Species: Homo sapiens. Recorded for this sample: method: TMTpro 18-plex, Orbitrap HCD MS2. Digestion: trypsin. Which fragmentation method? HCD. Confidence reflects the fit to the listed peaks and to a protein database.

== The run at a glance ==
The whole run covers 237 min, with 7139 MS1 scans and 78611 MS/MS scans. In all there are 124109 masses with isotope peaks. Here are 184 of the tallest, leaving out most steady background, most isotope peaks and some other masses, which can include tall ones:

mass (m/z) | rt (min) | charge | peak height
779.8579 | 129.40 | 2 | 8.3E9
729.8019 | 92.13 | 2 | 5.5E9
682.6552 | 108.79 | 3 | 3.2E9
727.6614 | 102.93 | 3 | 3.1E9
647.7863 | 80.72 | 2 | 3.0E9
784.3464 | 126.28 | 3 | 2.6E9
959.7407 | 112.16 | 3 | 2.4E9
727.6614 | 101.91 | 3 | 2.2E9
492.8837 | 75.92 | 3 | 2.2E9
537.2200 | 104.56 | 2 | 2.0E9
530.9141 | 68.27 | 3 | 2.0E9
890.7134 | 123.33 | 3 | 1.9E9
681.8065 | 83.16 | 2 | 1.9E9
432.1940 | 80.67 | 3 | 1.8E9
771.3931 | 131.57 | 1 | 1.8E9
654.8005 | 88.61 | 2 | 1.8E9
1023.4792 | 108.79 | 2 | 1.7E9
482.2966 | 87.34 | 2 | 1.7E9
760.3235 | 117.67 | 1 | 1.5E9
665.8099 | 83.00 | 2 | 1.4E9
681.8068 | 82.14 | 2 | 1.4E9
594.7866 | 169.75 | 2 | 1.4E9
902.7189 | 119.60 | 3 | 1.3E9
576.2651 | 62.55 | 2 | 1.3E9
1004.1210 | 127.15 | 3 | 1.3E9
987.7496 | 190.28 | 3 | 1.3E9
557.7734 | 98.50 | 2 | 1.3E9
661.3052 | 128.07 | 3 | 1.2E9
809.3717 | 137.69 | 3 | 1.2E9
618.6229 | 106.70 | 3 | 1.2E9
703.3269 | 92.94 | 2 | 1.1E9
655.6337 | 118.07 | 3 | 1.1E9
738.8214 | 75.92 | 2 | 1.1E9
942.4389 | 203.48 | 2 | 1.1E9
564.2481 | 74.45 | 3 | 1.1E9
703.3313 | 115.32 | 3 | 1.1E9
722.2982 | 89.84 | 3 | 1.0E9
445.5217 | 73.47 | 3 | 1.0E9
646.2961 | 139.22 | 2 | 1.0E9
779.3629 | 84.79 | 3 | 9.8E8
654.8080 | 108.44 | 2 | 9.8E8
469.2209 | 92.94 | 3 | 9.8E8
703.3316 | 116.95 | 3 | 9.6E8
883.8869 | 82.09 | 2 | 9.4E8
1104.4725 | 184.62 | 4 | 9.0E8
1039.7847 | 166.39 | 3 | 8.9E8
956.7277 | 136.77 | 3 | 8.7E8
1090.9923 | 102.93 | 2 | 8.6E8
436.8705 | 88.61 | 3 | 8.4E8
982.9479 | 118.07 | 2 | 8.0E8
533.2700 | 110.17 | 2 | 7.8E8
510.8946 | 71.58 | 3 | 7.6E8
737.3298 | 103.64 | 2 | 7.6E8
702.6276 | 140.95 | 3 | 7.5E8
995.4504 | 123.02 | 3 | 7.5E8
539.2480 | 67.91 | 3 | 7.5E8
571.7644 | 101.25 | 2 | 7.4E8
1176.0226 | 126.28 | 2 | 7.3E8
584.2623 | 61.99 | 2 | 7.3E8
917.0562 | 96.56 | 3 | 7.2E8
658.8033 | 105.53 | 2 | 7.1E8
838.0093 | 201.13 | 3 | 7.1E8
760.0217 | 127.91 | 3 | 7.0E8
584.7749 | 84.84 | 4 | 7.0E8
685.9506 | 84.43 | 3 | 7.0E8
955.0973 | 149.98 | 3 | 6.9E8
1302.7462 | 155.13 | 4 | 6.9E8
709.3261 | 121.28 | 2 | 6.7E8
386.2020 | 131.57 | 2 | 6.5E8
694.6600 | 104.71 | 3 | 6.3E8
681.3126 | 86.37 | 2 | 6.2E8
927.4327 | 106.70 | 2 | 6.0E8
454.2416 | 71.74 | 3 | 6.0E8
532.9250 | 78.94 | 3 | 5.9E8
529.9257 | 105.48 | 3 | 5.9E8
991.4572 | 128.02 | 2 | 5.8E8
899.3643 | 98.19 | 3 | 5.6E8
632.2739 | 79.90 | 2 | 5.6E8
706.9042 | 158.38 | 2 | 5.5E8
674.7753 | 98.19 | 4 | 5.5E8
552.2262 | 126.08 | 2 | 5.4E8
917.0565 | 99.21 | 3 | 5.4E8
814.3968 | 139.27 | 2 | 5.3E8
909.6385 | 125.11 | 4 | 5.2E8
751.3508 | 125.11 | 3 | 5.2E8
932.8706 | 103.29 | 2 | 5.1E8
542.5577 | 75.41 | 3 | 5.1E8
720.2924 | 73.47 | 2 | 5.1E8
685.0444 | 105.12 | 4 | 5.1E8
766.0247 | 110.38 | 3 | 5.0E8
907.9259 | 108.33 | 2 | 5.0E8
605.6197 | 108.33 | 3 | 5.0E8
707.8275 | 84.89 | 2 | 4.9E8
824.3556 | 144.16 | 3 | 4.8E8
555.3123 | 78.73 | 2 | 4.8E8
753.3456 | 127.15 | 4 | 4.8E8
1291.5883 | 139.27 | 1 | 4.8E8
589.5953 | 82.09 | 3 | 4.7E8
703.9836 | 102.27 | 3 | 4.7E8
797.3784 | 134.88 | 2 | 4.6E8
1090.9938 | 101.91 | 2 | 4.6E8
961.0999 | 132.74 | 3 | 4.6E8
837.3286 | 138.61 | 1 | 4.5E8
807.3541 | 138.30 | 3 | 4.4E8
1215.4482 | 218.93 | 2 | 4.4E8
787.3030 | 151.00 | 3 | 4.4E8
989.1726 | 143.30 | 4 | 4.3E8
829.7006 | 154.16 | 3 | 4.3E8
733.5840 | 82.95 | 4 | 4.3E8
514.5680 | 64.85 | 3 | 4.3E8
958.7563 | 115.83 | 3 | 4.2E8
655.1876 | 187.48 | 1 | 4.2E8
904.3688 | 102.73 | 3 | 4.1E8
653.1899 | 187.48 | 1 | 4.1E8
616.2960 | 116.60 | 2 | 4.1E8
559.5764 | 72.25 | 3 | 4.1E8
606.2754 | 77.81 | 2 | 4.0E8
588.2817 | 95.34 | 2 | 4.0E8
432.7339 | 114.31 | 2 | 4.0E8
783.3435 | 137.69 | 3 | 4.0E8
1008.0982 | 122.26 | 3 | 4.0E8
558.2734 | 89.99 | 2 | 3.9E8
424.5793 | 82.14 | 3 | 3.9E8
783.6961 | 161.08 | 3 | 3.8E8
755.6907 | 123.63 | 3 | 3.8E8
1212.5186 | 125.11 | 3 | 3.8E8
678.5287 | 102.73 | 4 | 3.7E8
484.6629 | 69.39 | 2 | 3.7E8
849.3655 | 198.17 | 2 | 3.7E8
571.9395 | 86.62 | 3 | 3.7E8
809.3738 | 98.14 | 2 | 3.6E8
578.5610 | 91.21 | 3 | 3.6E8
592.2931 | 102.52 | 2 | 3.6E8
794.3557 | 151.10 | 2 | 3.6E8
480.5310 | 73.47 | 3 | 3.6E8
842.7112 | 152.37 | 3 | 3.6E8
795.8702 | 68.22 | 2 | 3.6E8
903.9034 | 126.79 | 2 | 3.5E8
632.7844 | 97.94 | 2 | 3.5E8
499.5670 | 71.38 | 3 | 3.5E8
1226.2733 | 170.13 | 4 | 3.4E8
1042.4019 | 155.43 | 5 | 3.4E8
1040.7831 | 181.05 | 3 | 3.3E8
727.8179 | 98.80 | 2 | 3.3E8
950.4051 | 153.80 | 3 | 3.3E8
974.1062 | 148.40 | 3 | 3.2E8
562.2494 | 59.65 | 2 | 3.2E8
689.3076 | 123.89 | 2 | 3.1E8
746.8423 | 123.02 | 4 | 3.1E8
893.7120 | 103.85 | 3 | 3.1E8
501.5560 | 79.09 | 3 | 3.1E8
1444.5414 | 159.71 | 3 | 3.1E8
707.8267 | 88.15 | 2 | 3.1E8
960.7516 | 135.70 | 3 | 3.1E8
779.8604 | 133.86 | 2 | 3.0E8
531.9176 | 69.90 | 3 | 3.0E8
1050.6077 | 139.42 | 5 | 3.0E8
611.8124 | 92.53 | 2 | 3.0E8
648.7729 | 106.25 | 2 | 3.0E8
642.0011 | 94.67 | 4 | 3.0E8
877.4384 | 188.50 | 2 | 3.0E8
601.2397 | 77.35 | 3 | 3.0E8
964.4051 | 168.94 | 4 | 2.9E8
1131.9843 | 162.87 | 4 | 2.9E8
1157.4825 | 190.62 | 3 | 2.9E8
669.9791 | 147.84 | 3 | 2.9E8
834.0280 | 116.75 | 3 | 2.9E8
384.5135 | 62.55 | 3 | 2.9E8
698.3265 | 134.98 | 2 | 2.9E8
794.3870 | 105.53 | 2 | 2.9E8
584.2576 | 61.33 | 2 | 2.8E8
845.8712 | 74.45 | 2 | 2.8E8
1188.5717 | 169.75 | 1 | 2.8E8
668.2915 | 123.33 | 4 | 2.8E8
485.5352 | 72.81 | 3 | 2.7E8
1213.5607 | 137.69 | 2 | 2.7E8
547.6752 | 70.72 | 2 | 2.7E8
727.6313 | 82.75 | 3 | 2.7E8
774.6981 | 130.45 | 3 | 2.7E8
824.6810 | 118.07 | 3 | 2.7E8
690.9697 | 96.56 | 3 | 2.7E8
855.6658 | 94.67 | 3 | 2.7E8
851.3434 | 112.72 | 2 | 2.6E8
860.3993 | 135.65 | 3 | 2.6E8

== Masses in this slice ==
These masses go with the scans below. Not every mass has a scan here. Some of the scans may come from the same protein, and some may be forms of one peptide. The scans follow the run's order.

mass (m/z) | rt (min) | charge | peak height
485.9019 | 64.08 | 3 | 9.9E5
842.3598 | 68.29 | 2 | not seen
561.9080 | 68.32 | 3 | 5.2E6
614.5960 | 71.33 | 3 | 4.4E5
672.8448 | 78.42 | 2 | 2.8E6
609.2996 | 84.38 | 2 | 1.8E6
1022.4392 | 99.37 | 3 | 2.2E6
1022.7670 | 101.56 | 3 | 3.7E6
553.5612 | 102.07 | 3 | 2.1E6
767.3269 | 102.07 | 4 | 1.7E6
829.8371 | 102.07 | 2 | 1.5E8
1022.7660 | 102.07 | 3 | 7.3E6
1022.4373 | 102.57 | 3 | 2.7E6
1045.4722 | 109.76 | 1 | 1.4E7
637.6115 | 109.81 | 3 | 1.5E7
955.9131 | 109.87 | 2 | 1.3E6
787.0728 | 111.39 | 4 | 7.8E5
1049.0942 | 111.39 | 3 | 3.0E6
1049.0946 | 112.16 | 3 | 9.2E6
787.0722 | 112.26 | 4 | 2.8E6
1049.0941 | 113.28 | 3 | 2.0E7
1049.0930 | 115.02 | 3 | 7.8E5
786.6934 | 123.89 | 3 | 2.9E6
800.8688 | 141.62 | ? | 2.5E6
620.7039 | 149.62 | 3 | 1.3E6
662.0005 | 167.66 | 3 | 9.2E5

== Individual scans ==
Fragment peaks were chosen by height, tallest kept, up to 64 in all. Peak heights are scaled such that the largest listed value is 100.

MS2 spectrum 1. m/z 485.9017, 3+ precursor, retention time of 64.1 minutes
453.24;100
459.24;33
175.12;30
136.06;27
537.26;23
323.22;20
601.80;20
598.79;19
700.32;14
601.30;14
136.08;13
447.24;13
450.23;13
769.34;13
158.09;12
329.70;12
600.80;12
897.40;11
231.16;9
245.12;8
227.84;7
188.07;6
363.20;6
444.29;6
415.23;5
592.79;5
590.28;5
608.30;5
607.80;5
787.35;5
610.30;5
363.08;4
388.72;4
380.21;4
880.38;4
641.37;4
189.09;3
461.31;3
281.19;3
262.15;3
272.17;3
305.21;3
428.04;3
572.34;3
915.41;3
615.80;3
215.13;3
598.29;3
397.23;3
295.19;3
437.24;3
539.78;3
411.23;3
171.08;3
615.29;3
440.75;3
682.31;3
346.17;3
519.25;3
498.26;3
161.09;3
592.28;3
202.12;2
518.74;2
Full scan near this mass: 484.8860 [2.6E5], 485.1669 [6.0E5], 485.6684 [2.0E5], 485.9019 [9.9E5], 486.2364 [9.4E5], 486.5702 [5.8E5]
Matched peaks:
175.12 y1
262.15 y2
363.20 y3
450.23 y4
537.26 y5
700.32 y6
461.31 b1
231.16 b1 2+
295.19 b2 2+
158.09 y1-NH3
245.12 y2-NH3
346.17 y3-NH3
519.25 y5-H2O
682.31 y6-H2O
769.34 y7-H3PO4
897.40 y8-H3PO4
572.34 b2-NH3
329.70 b3-H3PO4 2+
411.23 b4-H3PO4 2+
498.26 b6-H3PO4 2+
453.24 prec-H3PO4 3+
161.09 int. ST-CO
171.08 int. ST-H2O
189.09 int. ST
136.08 Y immonium
305.21 intact tag
Call: (+304.21)-RQS(+79.97)YSSTSR
Confidence: 99%
From: Nuclear receptor ROR-alpha (RORA, P35398)

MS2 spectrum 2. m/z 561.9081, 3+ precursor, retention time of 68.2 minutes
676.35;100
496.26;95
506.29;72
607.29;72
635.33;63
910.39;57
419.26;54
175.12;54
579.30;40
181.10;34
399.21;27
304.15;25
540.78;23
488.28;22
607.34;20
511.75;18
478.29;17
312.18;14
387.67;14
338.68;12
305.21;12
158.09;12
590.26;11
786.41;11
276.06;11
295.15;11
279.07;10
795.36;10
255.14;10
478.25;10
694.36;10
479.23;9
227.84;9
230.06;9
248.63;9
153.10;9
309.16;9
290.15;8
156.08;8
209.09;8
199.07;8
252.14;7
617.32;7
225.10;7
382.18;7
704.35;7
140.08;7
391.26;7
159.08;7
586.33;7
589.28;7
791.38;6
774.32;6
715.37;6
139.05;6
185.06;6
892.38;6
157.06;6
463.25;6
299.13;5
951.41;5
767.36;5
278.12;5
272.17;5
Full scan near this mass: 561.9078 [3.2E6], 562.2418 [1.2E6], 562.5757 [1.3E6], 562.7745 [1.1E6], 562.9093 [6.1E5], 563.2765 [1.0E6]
Matched peaks:
175.12 y1
312.18 y2
399.21 y3
496.26 y4
248.63 y4 2+
774.32 y6
387.67 y6 2+
419.26 b1
506.29 b2
635.33 b3
795.36 b4
910.39 b5
158.09 y1-NH3
295.15 y2-NH3
382.18 y3-NH3
478.25 y4-H2O
479.23 y4-NH3
579.30 y5-H3PO4
290.15 y5-H3PO4 2+
676.35 y6-H3PO4
338.68 y6-H3PO4 2+
791.38 y7-H3PO4
951.41 y8-H3PO4
488.28 b2-H2O
617.32 b3-H2O
892.38 b5-H2O
391.26 a1
478.29 a2
607.34 a3
767.36 a4
225.10 int. SH
276.06 int. C(+57.02)D
279.07 int. PT(+79.97)
305.21 intact tag
Call: (+304.21)-NSEC(+57.02)DPT(+79.97)PSHR
Confidence: 99%
From: Fanconi anemia group D2 protein (FANCD2, Q9BXW9)

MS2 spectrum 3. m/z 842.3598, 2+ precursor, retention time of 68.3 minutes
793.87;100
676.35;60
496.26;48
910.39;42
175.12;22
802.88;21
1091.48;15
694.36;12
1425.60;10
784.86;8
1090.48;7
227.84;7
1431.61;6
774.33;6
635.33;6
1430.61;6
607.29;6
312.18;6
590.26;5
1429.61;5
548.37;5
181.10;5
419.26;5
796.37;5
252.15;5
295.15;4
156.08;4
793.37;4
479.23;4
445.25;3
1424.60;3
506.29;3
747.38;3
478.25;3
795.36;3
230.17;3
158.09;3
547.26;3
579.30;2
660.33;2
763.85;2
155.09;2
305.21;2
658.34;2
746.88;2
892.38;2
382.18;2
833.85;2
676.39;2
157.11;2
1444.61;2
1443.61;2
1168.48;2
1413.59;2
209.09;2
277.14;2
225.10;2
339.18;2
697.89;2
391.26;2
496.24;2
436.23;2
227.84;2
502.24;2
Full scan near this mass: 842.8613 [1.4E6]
The same neutral mass as scan 2, at another charge and at about the same time. Recurring here: scan 2's b2, b3, b4, b5, y1, y2, y4 and y6.
Matched peaks:
175.12 y1
312.18 y2
496.26 y4
774.33 y6
419.26 b1
506.29 b2
635.33 b3
795.36 b4
910.39 b5
157.11 y1-H2O
158.09 y1-NH3
295.15 y2-NH3
382.18 y3-NH3
478.25 y4-H2O
479.23 y4-NH3
579.30 y5-H3PO4
676.35 y6-H3PO4
892.38 b5-H2O
1090.48 b7-H3PO4
391.26 a1
793.37 prec-H3PO4 2+
833.85 prec-NH3 2+
225.10 int. SH
305.21 intact tag
Call: (+304.21)-NSEC(+57.02)DPT(+79.97)PSHR
Confidence: 99%
From: Fanconi anemia group D2 protein (FANCD2, Q9BXW9)

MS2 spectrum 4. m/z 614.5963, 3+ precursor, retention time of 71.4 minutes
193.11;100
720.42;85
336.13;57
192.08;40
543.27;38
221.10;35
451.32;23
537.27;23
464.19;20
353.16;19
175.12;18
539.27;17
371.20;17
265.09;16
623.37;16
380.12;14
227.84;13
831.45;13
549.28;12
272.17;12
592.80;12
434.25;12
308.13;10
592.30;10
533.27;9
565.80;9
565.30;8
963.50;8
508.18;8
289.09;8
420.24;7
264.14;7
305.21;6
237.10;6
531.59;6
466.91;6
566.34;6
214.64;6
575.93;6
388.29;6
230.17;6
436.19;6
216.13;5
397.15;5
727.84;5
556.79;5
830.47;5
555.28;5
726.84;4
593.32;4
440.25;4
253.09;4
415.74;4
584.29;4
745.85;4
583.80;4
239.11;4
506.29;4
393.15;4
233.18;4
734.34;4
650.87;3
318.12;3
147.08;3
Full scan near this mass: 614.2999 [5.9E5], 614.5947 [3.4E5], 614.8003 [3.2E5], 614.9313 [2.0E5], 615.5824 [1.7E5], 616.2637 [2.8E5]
Matched peaks:
175.12 y1
272.17 y2
214.64 y3 2+
371.20 y6 2+
506.29 b2
593.32 b3
305.21 intact tag
Call: (+304.21)-NSSS(+79.97)SSS(+79.97)PSERPR
Confidence: 25%
Also possible: (+304.21)-NSSSS(+79.97)SS(+79.97)PSERPR (15%); (+304.21)-NSSS(+79.97)S(+79.97)SSPSERPR (10%); (+304.21)-NSSSSS(+79.97)S(+79.97)PSERPR (10%); anything else (40%)
The doubt is over which residue is modified.
From: Echinoderm microtubule-associated protein-like 3 (EML3, Q32P44), if the peptide is right

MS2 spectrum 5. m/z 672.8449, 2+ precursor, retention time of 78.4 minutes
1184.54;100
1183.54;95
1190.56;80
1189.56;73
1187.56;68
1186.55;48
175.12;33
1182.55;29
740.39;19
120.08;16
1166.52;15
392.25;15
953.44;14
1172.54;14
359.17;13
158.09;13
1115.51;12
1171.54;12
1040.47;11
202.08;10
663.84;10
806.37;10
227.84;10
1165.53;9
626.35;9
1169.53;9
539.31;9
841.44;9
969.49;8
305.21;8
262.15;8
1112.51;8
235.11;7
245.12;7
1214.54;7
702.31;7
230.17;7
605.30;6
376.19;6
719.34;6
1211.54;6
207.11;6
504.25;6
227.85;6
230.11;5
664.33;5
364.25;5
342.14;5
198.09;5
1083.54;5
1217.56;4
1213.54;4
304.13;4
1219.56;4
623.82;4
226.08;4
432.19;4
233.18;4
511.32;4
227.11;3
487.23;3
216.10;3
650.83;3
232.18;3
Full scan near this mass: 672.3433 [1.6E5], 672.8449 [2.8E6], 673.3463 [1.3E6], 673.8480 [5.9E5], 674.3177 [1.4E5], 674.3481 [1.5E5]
Matched peaks:
175.12 y1
262.15 y2
376.19 y3
504.25 y4
605.30 y5
719.34 y6
806.37 y7
953.44 y8
392.25 b1
539.31 b2
626.35 b3
740.39 b4
841.44 b5
969.49 b6
1083.54 b7
158.09 y1-NH3
245.12 y2-NH3
359.17 y3-NH3
487.23 y4-NH3
702.31 y6-NH3
364.25 a1
511.32 a2
663.84 prec-H2O 2+
664.33 prec-NH3 2+
120.08 F immonium
305.21 intact tag
Call: (+304.21)-SFSNTQNSR
Confidence: 99%
From: Serine/threonine-protein kinase Nek3 (NEK3, P51956)

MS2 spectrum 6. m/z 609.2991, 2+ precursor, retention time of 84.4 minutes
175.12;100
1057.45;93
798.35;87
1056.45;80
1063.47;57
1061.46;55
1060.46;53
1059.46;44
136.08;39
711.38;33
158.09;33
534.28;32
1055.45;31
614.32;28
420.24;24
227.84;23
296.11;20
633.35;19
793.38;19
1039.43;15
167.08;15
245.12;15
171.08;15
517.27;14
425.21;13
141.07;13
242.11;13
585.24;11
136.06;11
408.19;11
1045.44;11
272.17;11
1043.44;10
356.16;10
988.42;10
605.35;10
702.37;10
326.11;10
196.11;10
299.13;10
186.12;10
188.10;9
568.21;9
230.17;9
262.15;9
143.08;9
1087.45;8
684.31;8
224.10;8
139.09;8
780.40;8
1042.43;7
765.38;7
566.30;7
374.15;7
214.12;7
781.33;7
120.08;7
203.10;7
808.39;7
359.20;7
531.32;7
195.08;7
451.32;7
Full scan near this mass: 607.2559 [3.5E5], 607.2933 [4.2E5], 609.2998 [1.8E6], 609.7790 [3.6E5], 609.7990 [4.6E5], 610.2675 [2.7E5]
Matched peaks:
175.12 y1
262.15 y2
425.21 y3
585.24 y4
684.31 y5
798.35 y6
420.24 b1
534.28 b2
633.35 b3
793.38 b4
158.09 y1-NH3
245.12 y2-NH3
408.19 y3-NH3
568.21 y4-NH3
781.33 y6-NH3
605.35 a3
765.38 a4
374.15 int. NVC(+57.02)
136.08 Y immonium
Call: (+304.21)-DNVC(+57.02)YSR
Confidence: 99%
From: Large ribosomal subunit protein mL66 (MRPS18A, Q9NVS2)

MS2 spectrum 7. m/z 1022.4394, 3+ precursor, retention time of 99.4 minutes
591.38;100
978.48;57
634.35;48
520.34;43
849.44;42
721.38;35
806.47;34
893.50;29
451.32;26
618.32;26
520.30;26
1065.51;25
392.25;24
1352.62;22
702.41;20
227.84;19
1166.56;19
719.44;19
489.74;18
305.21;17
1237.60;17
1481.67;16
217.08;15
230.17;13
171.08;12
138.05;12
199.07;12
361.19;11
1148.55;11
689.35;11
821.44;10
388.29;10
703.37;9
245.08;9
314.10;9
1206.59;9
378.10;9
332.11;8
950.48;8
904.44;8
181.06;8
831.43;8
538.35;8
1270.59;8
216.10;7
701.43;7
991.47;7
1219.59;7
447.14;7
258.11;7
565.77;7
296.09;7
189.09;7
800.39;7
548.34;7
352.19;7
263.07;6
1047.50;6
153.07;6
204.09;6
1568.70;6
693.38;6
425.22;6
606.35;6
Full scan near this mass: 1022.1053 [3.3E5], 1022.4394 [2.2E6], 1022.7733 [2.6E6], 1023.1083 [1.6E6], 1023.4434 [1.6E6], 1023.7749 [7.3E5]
Matched peaks:
451.32 y1
618.32 y2
689.35 y3
904.44 y5
991.47 y6
392.25 b1
520.30 b2
634.35 b3
721.38 b4
849.44 b5
978.48 b6
1065.51 b7
1166.56 b8
1237.60 b9
1352.62 b10
1481.67 b11
1568.70 b12
520.34 y2-H3PO4
591.38 y3-H3PO4
719.44 y4-H3PO4
800.39 y4-NH3
806.47 y5-H3PO4
893.50 y6-H3PO4
1270.59 y9-H3PO4
703.37 b4-H2O
831.43 b5-H2O
1047.50 b7-H2O
1148.55 b8-H2O
1219.59 b9-H2O
606.35 a3
693.38 a4
821.44 a5
950.48 a6
171.08 int. ST-H2O
189.09 int. ST
199.07 int. ES-H2O
216.10 int. SQ
217.08 int. ES
245.08 int. DE
258.11 int. QE
263.07 int. DM(+15.99)
314.10 int. DES-H2O
332.11 int. DES
378.10 int. DDM(+15.99)
447.14 int. SEDD
305.21 intact tag
Call: (+304.21)-SQNSQESTADESEDDM(+15.99)SSQAS(+79.97)K(+304.21)
Confidence: 99%
From: Fanconi anemia group D2 protein (FANCD2, Q9BXW9)

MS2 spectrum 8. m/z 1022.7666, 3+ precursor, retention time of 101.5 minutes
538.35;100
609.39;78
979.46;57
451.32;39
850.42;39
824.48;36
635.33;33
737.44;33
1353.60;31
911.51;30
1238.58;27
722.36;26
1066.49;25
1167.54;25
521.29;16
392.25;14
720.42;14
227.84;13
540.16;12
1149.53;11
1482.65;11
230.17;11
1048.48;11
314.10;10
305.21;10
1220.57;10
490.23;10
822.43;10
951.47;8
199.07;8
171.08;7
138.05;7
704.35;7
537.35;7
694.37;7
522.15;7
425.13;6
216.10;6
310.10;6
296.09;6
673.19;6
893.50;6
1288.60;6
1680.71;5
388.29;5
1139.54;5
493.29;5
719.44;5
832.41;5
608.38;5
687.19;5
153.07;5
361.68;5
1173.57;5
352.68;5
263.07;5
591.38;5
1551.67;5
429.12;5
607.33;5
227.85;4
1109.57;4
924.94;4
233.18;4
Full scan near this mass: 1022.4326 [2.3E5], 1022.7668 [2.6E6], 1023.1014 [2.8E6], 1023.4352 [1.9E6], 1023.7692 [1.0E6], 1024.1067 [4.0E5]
Relative to scan 7, the neutral mass is about 0.98 Da heavier. Recurring here: that scan's b1 and y1. Moved by the same mass: scan 7's b2 to 521.29, b3 to 635.33.
Matched peaks:
451.32 y1
538.35 y2
609.39 y3
737.44 y4
824.48 y5
911.51 y6
1173.57 y8
1288.60 y9
392.25 b1
521.29 b2
635.33 b3
591.38 y3-H2O
719.44 y4-H2O
720.42 y4-NH3
893.50 y6-H2O
1109.57 y8-CH4SO
704.35 b4-H3PO4
832.41 b5-H3PO4
1048.48 b7-H3PO4
1149.53 b8-H3PO4
1220.57 b9-H3PO4
1551.67 b12-H3PO4
1680.71 b13-H3PO4
493.29 a2
607.33 a3
216.10 int. SQ
263.07 int. DM(+15.99)
305.21 intact tag
Call: (+304.21)-SQ(+0.98)NS(+79.97)QESTADESEDDM(+15.99)SSQASK(+304.21)
Confidence: 80%
Also possible: (+304.21)-SQN(+0.98)S(+79.97)QESTADESEDDM(+15.99)SSQASK(+304.21) (10%)
From: Fanconi anemia group D2 protein (FANCD2, Q9BXW9)

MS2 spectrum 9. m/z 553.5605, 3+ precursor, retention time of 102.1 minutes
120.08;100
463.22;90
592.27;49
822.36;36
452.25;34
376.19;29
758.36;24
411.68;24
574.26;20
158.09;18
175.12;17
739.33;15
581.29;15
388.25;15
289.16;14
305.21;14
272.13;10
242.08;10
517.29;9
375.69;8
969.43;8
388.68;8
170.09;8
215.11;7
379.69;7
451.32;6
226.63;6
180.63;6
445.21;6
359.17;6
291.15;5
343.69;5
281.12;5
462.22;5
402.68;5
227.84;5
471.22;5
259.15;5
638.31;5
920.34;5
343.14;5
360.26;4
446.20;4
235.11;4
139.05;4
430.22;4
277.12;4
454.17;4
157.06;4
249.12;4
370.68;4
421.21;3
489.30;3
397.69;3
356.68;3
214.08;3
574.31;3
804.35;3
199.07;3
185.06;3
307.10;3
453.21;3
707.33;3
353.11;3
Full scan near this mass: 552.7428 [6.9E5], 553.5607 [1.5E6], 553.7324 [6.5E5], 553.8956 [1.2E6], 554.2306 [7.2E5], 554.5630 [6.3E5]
Matched peaks:
175.12 y1
289.16 y3
376.19 y4
463.22 y5
592.27 y6
739.33 y7
452.25 b1
581.29 b2
638.31 b3
920.34 b5
158.09 y1-NH3
215.11 y2-NH3
272.13 y3-NH3
359.17 y4-NH3
445.21 y5-H2O
446.20 y5-NH3
574.26 y6-H2O
517.29 b2-CH4SO
574.31 b3-CH4SO
707.33 b4-H3PO4
822.36 b5-H3PO4
969.43 b6-H3PO4
249.12 int. FE-CO
277.12 int. FE
120.08 F immonium
305.21 intact tag
Call: (+304.21)-M(+15.99)EGS(+79.97)DFESSGGR
Confidence: 99%
From: Inhibitor of growth protein 5 (ING5, Q8WYH8)

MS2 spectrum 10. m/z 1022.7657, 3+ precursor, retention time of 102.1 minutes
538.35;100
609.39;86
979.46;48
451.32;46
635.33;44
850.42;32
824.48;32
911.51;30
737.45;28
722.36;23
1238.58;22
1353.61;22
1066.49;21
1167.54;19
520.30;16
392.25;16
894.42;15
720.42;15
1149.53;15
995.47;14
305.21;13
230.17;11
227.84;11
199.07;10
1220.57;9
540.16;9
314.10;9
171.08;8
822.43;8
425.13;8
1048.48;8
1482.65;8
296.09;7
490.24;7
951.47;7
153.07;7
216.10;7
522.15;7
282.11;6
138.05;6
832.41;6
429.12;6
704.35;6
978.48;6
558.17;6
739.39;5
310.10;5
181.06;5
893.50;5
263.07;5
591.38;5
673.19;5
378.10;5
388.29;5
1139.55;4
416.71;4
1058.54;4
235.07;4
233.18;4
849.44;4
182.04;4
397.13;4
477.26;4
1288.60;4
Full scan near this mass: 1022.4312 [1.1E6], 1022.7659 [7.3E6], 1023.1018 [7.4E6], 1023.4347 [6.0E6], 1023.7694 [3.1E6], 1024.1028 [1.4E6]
Compared with scan 7, this peptide measures about 0.98 Da heavier. Recurring here: scan 7's b1, b2 and y1. Moved by the same mass: scan 7's b3 to 635.33, b4 to 722.36, b5 to 850.42, b6 to 979.46, b7 to 1066.49.
Matched peaks:
451.32 y1
538.35 y2
609.39 y3
737.45 y4
824.48 y5
911.51 y6
1058.54 y7
1288.60 y9
392.25 b1
520.30 b2
635.33 b3
722.36 b4
850.42 b5
979.46 b6
1066.49 b7
1167.54 b8
1238.58 b9
1353.61 b10
1482.65 b11
591.38 y3-H2O
720.42 y4-NH3
893.50 y6-H2O
704.35 b4-H2O
832.41 b5-H2O
1048.48 b7-H2O
1149.53 b8-H2O
1220.57 b9-H2O
822.43 a5
951.47 a6
1139.55 a8
216.10 int. SQ
235.07 int. M(+15.99)S
263.07 int. DM(+15.99)
378.10 int. DDM(+15.99)
305.21 intact tag
Call: (+304.21)-SQN(+0.98)SQESTADES(+79.97)EDDM(+15.99)SSQASK(+304.21)
Confidence: 90%
From: Fanconi anemia group D2 protein (FANCD2, Q9BXW9)

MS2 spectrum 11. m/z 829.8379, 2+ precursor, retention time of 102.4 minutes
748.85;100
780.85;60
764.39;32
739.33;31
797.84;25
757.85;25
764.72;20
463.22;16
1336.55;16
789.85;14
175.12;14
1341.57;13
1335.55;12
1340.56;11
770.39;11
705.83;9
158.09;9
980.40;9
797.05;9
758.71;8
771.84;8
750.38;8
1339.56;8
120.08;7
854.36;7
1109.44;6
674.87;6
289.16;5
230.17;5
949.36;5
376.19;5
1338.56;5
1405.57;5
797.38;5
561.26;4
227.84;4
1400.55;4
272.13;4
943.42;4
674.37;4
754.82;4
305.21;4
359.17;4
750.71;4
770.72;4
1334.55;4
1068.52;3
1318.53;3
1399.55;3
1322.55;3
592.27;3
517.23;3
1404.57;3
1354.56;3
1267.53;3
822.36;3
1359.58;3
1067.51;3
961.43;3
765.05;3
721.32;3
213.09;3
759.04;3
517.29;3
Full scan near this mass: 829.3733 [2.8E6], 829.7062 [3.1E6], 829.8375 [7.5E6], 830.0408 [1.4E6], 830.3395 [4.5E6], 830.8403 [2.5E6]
Same neutral mass as scan 9, at another charge and at about the same time. Recurring here: that scan's y1, y3, y4, y5, y6 and y7.
Matched peaks:
175.12 y1
289.16 y3
376.19 y4
463.22 y5
592.27 y6
739.33 y7
854.36 y8
158.09 y1-NH3
272.13 y3-NH3
359.17 y4-NH3
721.32 y7-H2O
980.40 y10-H3PO4
1109.44 y11-H3PO4
517.29 b2-CH4SO
822.36 b5-H3PO4
780.85 prec-H3PO4 2+
797.84 prec-CH4SO 2+
120.08 F immonium
305.21 intact tag
Call: (+304.21)-M(+15.99)EGS(+79.97)DFESSGGR
Confidence: 99%
From: Inhibitor of growth protein 5 (ING5, Q8WYH8)

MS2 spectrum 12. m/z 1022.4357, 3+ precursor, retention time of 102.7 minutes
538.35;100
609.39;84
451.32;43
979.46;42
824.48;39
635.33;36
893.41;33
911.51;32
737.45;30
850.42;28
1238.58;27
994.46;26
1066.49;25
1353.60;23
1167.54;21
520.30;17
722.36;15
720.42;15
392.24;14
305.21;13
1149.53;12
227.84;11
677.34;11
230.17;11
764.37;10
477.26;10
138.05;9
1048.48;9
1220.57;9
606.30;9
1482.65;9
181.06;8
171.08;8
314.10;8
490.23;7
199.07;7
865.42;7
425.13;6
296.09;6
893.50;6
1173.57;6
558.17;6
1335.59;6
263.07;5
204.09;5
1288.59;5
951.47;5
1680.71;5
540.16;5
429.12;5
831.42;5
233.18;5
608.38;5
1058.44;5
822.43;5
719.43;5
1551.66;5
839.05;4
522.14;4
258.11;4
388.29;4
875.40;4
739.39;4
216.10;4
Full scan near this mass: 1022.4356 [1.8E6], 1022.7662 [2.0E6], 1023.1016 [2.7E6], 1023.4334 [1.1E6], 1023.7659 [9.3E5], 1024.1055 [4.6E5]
Same precursor as scan 7, but 3 min later. A modification may sit on another residue here, which would move the fragments between the two sites. Shared peaks include scan 7's b1, b2 and y1.
Matched peaks:
451.32 y1
538.35 y2
609.39 y3
737.45 y4
824.48 y5
911.51 y6
1173.57 y8
1288.59 y9
392.24 b1
520.30 b2
1058.44 b6
719.43 y4-H2O
720.42 y4-NH3
893.50 y6-H2O
831.42 b5-H3PO4
216.10 int. SQ
258.11 int. QE
263.07 int. DM(+15.99)
305.21 intact tag
Call: (+304.21)-SQNS(+79.97)QESTADESEDDM(+15.99)SSQASK(+304.21)
Confidence: 80%
Also possible: (+304.21)-SQNSQESTADES(+79.97)EDDM(+15.99)SSQASK(+304.21) (10%)
The doubt is over which residue is modified.
From: Fanconi anemia group D2 protein (FANCD2, Q9BXW9)

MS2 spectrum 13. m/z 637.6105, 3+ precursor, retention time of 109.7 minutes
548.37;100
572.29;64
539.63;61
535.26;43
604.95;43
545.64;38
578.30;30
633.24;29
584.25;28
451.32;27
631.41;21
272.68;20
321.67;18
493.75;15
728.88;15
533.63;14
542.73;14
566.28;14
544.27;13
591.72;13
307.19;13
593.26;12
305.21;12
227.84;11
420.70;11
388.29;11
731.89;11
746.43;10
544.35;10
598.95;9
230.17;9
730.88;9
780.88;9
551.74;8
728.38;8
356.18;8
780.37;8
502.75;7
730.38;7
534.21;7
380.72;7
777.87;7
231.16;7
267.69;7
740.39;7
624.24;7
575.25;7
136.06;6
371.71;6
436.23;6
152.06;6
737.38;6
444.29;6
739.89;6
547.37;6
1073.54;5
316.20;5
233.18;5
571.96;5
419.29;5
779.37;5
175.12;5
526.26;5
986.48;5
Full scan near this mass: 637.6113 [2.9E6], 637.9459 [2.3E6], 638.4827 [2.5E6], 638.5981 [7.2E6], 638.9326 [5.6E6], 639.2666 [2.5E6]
Matched peaks:
451.32 y1
548.37 y2
231.16 b1 2+
321.67 b2 2+
534.21 b5 2+
591.72 b6 2+
631.41 y3-H3PO4
746.43 y4-H3PO4
544.35 b2-H3PO4
272.68 b2-H3PO4 2+
356.18 b3-H3PO4 2+
420.70 b4-H3PO4 2+
542.73 b6-H3PO4 2+
633.24 b7-H3PO4 2+
604.95 prec-H3PO4 3+
305.21 intact tag
Call: (+304.21)-RT(+79.97)S(+79.97)EEDT(+79.97)PK(+304.21)
Confidence: 99%
From: Inhibitor of growth protein 5 (ING5, Q8WYH8)

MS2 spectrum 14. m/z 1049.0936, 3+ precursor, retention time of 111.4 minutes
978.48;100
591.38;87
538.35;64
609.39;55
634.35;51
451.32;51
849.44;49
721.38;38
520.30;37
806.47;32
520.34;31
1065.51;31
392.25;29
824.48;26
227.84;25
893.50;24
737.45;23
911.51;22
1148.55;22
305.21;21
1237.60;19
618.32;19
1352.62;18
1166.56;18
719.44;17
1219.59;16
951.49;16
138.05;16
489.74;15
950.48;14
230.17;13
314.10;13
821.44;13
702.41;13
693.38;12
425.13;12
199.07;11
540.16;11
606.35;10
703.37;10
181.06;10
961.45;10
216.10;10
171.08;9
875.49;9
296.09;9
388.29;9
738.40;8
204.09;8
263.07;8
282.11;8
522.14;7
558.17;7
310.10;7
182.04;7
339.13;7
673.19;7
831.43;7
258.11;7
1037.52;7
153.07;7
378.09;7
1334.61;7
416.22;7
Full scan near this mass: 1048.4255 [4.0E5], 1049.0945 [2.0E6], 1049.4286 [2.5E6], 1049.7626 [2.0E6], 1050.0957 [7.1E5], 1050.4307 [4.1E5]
Relative to scan 7, this peptide measures about 79.96 Da heavier. The peaks in common include scan 7's b4, b5, b6, b7, b8, b9, b10 and y1.
Matched peaks:
451.32 y1
538.35 y2
609.39 y3
737.45 y4
824.48 y5
392.25 b1
520.30 b2
634.35 b3
721.38 b4
849.44 b5
978.48 b6
1065.51 b7
1166.56 b8
1237.60 b9
1352.62 b10
520.34 y2-H2O
591.38 y3-H2O
719.44 y4-H2O
806.47 y5-H2O
893.50 y6-H3PO4
703.37 b4-H2O
831.43 b5-H2O
961.45 b6-NH3
1148.55 b8-H2O
1219.59 b9-H2O
1334.61 b10-H2O
606.35 a3
693.38 a4
821.44 a5
950.48 a6
1037.52 a7
216.10 int. SQ
258.11 int. QE
263.07 int. DM(+15.99)
378.09 int. DDM(+15.99)
305.21 intact tag
951.49 a6 13C
Call: (+304.21)-SQNSQESTADES(+79.97)EDDM(+15.99)S(+79.97)SQASK(+304.21)
Confidence: 60%
Also possible: (+304.21)-SQNSQESTADES(+79.97)EDDM(+15.99)SS(+79.97)QASK(+304.21) (30%)
The doubt is over which residue is modified.
From: Fanconi anemia group D2 protein (FANCD2, Q9BXW9)

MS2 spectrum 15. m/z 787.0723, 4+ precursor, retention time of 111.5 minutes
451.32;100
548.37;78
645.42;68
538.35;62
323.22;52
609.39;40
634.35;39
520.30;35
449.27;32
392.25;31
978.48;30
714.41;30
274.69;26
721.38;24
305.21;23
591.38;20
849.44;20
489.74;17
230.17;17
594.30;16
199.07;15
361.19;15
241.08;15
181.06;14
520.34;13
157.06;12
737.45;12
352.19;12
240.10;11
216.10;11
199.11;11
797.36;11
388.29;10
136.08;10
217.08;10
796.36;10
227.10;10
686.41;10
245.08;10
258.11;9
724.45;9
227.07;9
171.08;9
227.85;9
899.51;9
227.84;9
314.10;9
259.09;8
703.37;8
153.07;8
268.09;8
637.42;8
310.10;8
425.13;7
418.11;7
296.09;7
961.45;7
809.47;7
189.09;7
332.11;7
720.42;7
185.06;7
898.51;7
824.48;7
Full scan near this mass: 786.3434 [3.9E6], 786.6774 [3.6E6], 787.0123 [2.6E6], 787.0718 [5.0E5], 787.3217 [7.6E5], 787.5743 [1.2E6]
Matched peaks:
451.32 y1
538.35 y2
609.39 y3
737.45 y4
824.48 y5
392.25 b1
520.30 b2
634.35 b3
721.38 b4
849.44 b5
978.48 b6
520.34 y2-H2O
591.38 y3-H2O
720.42 y4-NH3
703.37 b4-H2O
961.45 b6-NH3
314.10 int. DES-H2O
332.11 int. DES
305.21 intact tag
Call: (+304.21)-SQNSQES(+79.97)TADESEDDM(+15.99)S(+79.97)SQASK(+304.21)
Confidence: 15%
Also possible: (+304.21)-SQNSQES(+79.97)TADES(+79.97)EDDM(+15.99)SSQASK(+304.21) (15%); (+304.21)-SQNSQEST(+79.97)ADESEDDM(+15.99)S(+79.97)SQASK(+304.21) (15%); (+304.21)-SQNSQEST(+79.97)ADES(+79.97)EDDM(+15.99)SSQASK(+304.21) (15%); anything else (40%)
The doubt is over which residue is modified.
From: Fanconi anemia group D2 protein (FANCD2, Q9BXW9), if the peptide is right

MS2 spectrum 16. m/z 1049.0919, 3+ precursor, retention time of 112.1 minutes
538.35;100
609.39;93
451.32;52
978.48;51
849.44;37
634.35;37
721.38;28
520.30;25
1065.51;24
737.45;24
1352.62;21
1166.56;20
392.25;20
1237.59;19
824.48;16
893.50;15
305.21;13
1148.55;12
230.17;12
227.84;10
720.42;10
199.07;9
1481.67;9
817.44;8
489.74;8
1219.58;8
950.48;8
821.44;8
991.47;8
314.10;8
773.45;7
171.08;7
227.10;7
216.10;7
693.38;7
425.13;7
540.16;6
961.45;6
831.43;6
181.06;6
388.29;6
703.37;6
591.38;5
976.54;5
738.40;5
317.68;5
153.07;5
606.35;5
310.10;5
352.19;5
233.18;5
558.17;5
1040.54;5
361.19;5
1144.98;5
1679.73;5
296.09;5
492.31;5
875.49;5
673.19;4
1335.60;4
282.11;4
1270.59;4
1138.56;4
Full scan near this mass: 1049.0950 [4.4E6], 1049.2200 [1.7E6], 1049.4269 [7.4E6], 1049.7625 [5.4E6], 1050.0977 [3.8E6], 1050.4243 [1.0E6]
Against scan 7, this peptide measures about 79.96 Da heavier. The peaks in common include scan 7's b6, b7, b8, b9, b10, b11, y1 and y6.
Matched peaks:
451.32 y1
538.35 y2
609.39 y3
737.45 y4
824.48 y5
991.47 y6
392.25 b1
520.30 b2
634.35 b3
721.38 b4
849.44 b5
978.48 b6
1065.51 b7
1166.56 b8
1237.59 b9
1352.62 b10
1481.67 b11
591.38 y3-H2O
720.42 y4-NH3
893.50 y6-H3PO4
1040.54 y7-H3PO4
1270.59 y9-H3PO4
703.37 b4-H2O
831.43 b5-H2O
961.45 b6-NH3
1148.55 b8-H2O
1219.58 b9-H2O
1335.60 b10-NH3
1679.73 b13-H3PO4
492.31 a2
606.35 a3
693.38 a4
821.44 a5
950.48 a6
1138.56 a8
216.10 int. SQ
305.21 intact tag
Call: (+304.21)-SQNSQESTADES(+79.97)EDDM(+15.99)S(+79.97)SQASK(+304.21)
Confidence: 98%
From: Fanconi anemia group D2 protein (FANCD2, Q9BXW9)

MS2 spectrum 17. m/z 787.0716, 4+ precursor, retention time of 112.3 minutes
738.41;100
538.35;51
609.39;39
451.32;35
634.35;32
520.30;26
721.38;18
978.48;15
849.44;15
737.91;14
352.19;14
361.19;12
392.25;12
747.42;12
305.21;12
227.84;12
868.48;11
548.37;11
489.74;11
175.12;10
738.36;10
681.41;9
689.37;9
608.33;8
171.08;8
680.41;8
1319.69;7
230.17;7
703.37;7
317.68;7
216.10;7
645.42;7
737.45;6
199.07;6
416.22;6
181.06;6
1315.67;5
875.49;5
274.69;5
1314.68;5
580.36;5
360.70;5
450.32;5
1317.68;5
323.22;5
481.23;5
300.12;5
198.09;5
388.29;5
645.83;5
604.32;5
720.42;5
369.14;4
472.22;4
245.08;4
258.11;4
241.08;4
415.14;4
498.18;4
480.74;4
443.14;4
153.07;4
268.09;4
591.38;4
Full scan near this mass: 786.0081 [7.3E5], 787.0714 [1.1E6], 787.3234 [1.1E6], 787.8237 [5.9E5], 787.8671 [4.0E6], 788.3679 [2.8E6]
Matched peaks:
451.32 y1
538.35 y2
609.39 y3
737.45 y4
392.25 b1
520.30 b2
634.35 b3
721.38 b4
849.44 b5
978.48 b6
591.38 y3-H2O
720.42 y4-NH3
703.37 b4-H2O
305.21 intact tag
Call: (+304.21)-SQNSQESTADESEDDM(+15.99)S(+79.97)S(+79.97)QASK(+304.21)
Confidence: 10%
Also possible: (+304.21)-SQNSQESTADES(+79.97)EDDM(+15.99)S(+79.97)SQASK(+304.21) (10%); (+304.21)-SQNSQES(+79.97)TADES(+79.97)EDDM(+15.99)SSQASK(+304.21) (10%); (+304.21)-SQNSQEST(+79.97)ADES(+79.97)EDDM(+15.99)SSQASK(+304.21) (10%); anything else (60%)
The doubt is over which residue is modified.
From: Fanconi anemia group D2 protein (FANCD2, Q9BXW9), if the peptide is right

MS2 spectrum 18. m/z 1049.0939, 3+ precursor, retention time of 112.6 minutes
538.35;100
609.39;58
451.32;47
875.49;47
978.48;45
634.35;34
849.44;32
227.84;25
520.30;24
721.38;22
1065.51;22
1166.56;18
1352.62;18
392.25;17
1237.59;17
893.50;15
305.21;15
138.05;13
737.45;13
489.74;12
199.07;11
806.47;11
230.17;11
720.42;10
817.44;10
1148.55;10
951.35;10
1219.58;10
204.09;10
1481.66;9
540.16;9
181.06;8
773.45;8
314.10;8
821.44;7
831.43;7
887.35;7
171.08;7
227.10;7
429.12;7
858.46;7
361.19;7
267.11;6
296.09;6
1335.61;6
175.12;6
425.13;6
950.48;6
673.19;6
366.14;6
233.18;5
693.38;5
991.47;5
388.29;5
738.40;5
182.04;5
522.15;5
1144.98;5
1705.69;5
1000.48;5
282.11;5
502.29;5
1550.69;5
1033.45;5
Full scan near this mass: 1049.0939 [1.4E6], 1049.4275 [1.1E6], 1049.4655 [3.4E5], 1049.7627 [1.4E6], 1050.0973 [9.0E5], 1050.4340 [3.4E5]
Same precursor as scan 16. A modification may sit on another residue here, which would move the fragments between the two sites. Shared peaks include that scan's b9, b10, b11, y1, y2, y3, y4 and y6.
Matched peaks:
451.32 y1
538.35 y2
609.39 y3
737.45 y4
991.47 y6
392.25 b1
520.30 b2
634.35 b3
721.38 b4
849.44 b5
978.48 b6
1065.51 b7
1166.56 b8
1237.59 b9
1352.62 b10
1481.66 b11
720.42 y4-NH3
806.47 y5-H3PO4
893.50 y6-H3PO4
502.29 b2-H2O
831.43 b5-H2O
1148.55 b8-H2O
1219.58 b9-H2O
1335.61 b10-NH3
1550.69 b12-H3PO4
693.38 a4
821.44 a5
950.48 a6
305.21 intact tag
Call: (+304.21)-SQNSQESTADES(+79.97)EDDM(+15.99)SS(+79.97)QASK(+304.21)
Confidence: 90%
Also possible: (+304.21)-SQNSQESTADES(+79.97)EDDM(+15.99)S(+79.97)SQASK(+304.21) (10%)
The doubt is over which residue is modified.
From: Fanconi anemia group D2 protein (FANCD2, Q9BXW9)

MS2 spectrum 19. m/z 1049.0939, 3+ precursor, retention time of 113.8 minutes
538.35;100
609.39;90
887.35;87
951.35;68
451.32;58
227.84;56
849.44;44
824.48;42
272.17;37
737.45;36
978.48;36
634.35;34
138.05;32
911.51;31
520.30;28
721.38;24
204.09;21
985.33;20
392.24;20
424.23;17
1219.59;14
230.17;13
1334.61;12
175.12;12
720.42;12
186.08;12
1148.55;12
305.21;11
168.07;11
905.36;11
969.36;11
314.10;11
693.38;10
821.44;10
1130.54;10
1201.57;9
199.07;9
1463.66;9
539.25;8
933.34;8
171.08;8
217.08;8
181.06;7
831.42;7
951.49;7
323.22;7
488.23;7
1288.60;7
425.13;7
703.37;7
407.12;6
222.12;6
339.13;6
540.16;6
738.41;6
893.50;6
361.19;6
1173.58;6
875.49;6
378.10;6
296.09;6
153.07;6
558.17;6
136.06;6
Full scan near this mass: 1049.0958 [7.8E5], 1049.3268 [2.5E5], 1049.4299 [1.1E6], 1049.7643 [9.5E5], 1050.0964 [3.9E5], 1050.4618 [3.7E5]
Same precursor as scan 18. A modification may sit on another residue here, which would move the fragments between the two sites. Recurring here: that scan's b3, b4, b5, b6, y1, y2, y3 and y4.
Matched peaks:
451.32 y1
538.35 y2
609.39 y3
737.45 y4
824.48 y5
911.51 y6
1173.58 y8
1288.60 y9
392.24 b1
520.30 b2
634.35 b3
721.38 b4
849.44 b5
978.48 b6
720.42 y4-NH3
893.50 y6-H2O
703.37 b4-H2O
831.42 b5-H2O
1148.55 b8-H3PO4
1219.59 b9-H3PO4
1334.61 b10-H3PO4
1463.66 b11-H3PO4
693.38 a4
821.44 a5
378.10 int. DDM(+15.99)
305.21 intact tag
Call: (+304.21)-SQNSQES(+79.97)TADES(+79.97)EDDM(+15.99)SSQASK(+304.21)
Confidence: 60%
Also possible: (+304.21)-SQNSQEST(+79.97)ADES(+79.97)EDDM(+15.99)SSQASK(+304.21) (35%)
The doubt is over which residue is modified.
From: Fanconi anemia group D2 protein (FANCD2, Q9BXW9)

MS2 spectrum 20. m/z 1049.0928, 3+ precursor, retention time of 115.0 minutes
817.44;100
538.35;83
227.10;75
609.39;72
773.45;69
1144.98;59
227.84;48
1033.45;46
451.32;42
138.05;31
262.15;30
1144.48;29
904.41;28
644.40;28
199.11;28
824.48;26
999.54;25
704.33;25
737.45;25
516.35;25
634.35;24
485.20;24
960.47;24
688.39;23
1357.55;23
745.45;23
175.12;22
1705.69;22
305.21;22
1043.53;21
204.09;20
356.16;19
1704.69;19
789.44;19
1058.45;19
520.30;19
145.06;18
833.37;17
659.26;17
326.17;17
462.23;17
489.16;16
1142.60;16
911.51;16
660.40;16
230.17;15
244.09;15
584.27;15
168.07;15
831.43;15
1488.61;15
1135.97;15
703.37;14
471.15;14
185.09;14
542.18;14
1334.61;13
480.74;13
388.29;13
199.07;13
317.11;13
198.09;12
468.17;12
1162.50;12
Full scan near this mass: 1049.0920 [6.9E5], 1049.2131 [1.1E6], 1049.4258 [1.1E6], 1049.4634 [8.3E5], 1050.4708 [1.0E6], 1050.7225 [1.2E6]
The same precursor as scan 16, but 3 min later. A modification may sit on another residue here, which would move the fragments between the two sites. Recurring here: that scan's b2, b3, y1, y2, y3, y4 and y5.
Matched peaks:
451.32 y1
538.35 y2
609.39 y3
737.45 y4
824.48 y5
911.51 y6
520.30 b2
634.35 b3
1058.45 b6
703.37 b4-H3PO4
831.43 b5-H3PO4
960.47 b6-H3PO4
1334.61 b10-H3PO4
305.21 intact tag
Call: (+304.21)-SQNS(+79.97)QESTADES(+79.97)EDDM(+15.99)SSQASK(+304.21)
Confidence: 80%
Also possible: (+304.21)-SQNS(+79.97)QES(+79.97)TADESEDDM(+15.99)SSQASK(+304.21) (10%); (+304.21)-SQNS(+79.97)QEST(+79.97)ADESEDDM(+15.99)SSQASK(+304.21) (5%)
The doubt is over which residue is modified.
From: Fanconi anemia group D2 protein (FANCD2, Q9BXW9)

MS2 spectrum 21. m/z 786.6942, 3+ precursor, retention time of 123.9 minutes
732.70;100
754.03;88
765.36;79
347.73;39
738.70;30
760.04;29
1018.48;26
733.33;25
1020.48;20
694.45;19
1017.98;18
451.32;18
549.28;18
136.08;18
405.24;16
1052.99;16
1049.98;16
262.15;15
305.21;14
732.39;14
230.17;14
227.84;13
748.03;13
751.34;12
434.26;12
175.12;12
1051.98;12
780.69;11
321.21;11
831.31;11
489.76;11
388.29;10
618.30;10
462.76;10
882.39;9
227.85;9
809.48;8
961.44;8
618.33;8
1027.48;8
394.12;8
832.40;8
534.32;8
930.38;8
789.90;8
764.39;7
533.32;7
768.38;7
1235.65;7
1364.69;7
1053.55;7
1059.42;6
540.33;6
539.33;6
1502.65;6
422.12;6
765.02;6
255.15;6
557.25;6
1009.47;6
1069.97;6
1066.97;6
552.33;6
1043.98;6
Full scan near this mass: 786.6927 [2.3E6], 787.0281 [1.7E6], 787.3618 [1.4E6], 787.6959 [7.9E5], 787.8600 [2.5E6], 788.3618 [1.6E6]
Matched peaks:
451.32 y1
694.45 y3
347.73 y3 2+
809.48 y4
405.24 y4 2+
462.76 y5 2+
1053.55 y6
764.39 y10 2+
434.26 b1
549.28 b2
831.31 b4
930.38 b5
1059.42 b6
1235.65 y8-CH4SO
1364.69 y9-CH4SO
732.39 y10-CH4SO 2+
618.30 b3-H3PO4
733.33 b4-H3PO4
832.40 b5-H3PO4
961.44 b6-H3PO4
754.03 prec-H3PO4 3+
765.36 prec-CH4SO 3+
780.69 prec-H2O 3+
305.21 intact tag
Call: (+304.21)-EDS(+79.97)DVEM(+15.99)VEDDSRK(+304.21)
Confidence: 99%
From: DNA mismatch repair protein Mlh1 (MLH1, P40692)

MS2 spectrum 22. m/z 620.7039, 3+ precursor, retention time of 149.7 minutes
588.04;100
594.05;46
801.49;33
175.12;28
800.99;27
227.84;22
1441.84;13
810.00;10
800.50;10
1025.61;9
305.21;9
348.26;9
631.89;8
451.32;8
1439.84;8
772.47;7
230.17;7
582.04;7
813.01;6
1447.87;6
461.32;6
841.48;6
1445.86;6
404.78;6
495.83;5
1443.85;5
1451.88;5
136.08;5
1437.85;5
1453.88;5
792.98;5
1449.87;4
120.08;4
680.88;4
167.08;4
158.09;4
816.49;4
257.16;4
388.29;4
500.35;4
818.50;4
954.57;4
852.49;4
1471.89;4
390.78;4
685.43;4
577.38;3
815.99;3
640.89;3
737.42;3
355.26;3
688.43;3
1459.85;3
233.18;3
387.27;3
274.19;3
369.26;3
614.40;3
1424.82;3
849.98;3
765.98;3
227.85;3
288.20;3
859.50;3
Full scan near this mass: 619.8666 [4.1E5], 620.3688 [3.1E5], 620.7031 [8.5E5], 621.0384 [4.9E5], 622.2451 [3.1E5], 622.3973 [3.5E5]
Matched peaks:
175.12 y1
274.19 y2
387.27 y3
500.35 y4
614.40 y5
685.43 y6
772.47 y7
369.26 b1 2+
404.78 b2 2+
461.32 b3 2+
680.88 b7 2+
737.42 b8 2+
158.09 y1-NH3
257.16 y2-NH3
841.48 y8-H3PO4
954.57 y9-H3PO4
1025.61 y10-H3PO4
495.83 b4-H3PO4 2+
631.89 b7-H3PO4 2+
688.43 b8-H3PO4 2+
588.04 prec-H3PO4 3+
305.21 intact tag
Call: (+304.21)-K(+304.21)AIS(+79.97)SANLLVR
Confidence: 99%
From: Echinoderm microtubule-associated protein-like 3 (EML3, Q32P44)

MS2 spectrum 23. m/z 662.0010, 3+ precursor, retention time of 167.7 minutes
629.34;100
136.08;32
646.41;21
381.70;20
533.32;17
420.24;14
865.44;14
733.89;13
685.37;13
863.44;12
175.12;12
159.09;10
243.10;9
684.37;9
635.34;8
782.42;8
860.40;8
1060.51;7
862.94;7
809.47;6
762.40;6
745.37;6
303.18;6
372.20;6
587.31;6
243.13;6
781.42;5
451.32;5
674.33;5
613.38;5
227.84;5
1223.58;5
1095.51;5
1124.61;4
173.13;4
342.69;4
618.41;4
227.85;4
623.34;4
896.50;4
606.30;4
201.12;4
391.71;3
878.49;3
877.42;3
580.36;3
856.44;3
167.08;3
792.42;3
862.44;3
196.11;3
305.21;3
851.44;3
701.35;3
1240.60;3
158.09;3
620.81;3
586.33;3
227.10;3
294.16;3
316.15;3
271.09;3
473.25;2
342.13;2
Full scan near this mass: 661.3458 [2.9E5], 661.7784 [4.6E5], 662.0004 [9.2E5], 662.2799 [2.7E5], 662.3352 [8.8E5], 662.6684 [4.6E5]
Matched peaks:
175.12 y1
303.18 y2
420.24 b1
533.32 b2
646.41 b3
809.47 b4
896.50 b5
1124.61 b7
158.09 y1-NH3
372.20 y3-H3PO4
762.40 y6-H3PO4
381.70 y6-H3PO4 2+
877.42 y7-H3PO4
1240.60 y10-H3PO4
620.81 y10-H3PO4 2+
733.89 y12-H3PO4 2+
878.49 b5-H2O
792.42 b11-H3PO4 2+
856.44 b12-H3PO4 2+
618.41 a3
629.34 prec-H3PO4 3+
173.13 int. SI-CO
201.12 int. SI
316.15 int. SID
136.08 Y immonium
305.21 intact tag
Call: (+304.21)-DLLYSIDAYRS(+79.97)QR
Confidence: 99%
From: Anillin (ANLN, Q9NQW6)

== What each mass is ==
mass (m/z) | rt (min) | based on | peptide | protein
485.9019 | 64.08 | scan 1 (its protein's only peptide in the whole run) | (+304.21)-RQS(+79.97)YSSTSR | RORA (rests on one peptide)
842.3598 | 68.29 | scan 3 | (+304.21)-NSEC(+57.02)DPT(+79.97)PSHR | FANCD2
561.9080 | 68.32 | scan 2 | (+304.21)-NSEC(+57.02)DPT(+79.97)PSHR | FANCD2
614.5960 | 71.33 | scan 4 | (+304.21)-NSSS(+79.97)SSS(+79.97)PSERPR (only a guess) | EML3, if the peptide is right
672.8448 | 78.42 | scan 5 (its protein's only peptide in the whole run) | (+304.21)-SFSNTQNSR | NEK3 (rests on one peptide)
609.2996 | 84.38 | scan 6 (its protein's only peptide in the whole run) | (+304.21)-DNVC(+57.02)YSR | MRPS18A (rests on one peptide)
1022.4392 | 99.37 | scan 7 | (+304.21)-SQNSQESTADESEDDM(+15.99)SSQAS(+79.97)K(+304.21) | FANCD2
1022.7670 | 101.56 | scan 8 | (+304.21)-SQ(+0.98)NS(+79.97)QESTADESEDDM(+15.99)SSQASK(+304.21) (uncertain) | FANCD2
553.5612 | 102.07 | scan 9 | (+304.21)-M(+15.99)EGS(+79.97)DFESSGGR | ING5
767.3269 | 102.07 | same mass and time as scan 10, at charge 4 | (+304.21)-SQN(+0.98)SQESTADES(+79.97)EDDM(+15.99)SSQASK(+304.21) | FANCD2
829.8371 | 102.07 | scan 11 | (+304.21)-M(+15.99)EGS(+79.97)DFESSGGR | ING5
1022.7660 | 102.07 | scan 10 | (+304.21)-SQN(+0.98)SQESTADES(+79.97)EDDM(+15.99)SSQASK(+304.21) | FANCD2
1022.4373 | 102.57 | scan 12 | (+304.21)-SQNS(+79.97)QESTADESEDDM(+15.99)SSQASK(+304.21) (site uncertain) | FANCD2
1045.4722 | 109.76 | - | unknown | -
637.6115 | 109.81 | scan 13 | (+304.21)-RT(+79.97)S(+79.97)EEDT(+79.97)PK(+304.21) | ING5
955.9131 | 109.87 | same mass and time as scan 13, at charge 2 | (+304.21)-RT(+79.97)S(+79.97)EEDT(+79.97)PK(+304.21) | ING5
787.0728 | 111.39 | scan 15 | (+304.21)-SQNSQES(+79.97)TADESEDDM(+15.99)S(+79.97)SQASK(+304.21) (only a guess) | FANCD2, if the peptide is right
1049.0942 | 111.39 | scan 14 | (+304.21)-SQNSQESTADES(+79.97)EDDM(+15.99)S(+79.97)SQASK(+304.21) (site uncertain) | FANCD2
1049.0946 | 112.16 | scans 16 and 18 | (+304.21)-SQNSQESTADES(+79.97)EDDM(+15.99)S(+79.97)SQASK(+304.21) | FANCD2
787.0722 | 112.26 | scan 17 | (+304.21)-SQNSQESTADESEDDM(+15.99)S(+79.97)S(+79.97)QASK(+304.21) (only a guess) | FANCD2, if the peptide is right
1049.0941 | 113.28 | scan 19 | (+304.21)-SQNSQES(+79.97)TADES(+79.97)EDDM(+15.99)SSQASK(+304.21) (site uncertain) | FANCD2
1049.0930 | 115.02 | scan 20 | (+304.21)-SQNS(+79.97)QESTADES(+79.97)EDDM(+15.99)SSQASK(+304.21) (site uncertain) | FANCD2
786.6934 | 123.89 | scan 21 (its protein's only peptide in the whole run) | (+304.21)-EDS(+79.97)DVEM(+15.99)VEDDSRK(+304.21) | MLH1 (rests on one peptide)
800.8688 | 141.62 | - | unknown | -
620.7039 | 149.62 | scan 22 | (+304.21)-K(+304.21)AIS(+79.97)SANLLVR | EML3
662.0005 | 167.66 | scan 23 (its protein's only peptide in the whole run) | (+304.21)-DLLYSIDAYRS(+79.97)QR | ANLN (rests on one peptide)

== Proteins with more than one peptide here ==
- Scans 2, 3, 7, 8, 10, 12, 14, 16, 18, 19 and 20: 2 peptides of Fanconi anemia group D2 protein (FANCD2, Q9BXW9). These scans cover residues 890-900 and 1401-1422 of its 1451 residues. Scans 15 and 17 may belong here too.
- Scans 9, 11 and 13: 2 peptides of Inhibitor of growth protein 5 (ING5, Q8WYH8). These scans cover residues 115-126 and 146-154 of its 240 residues.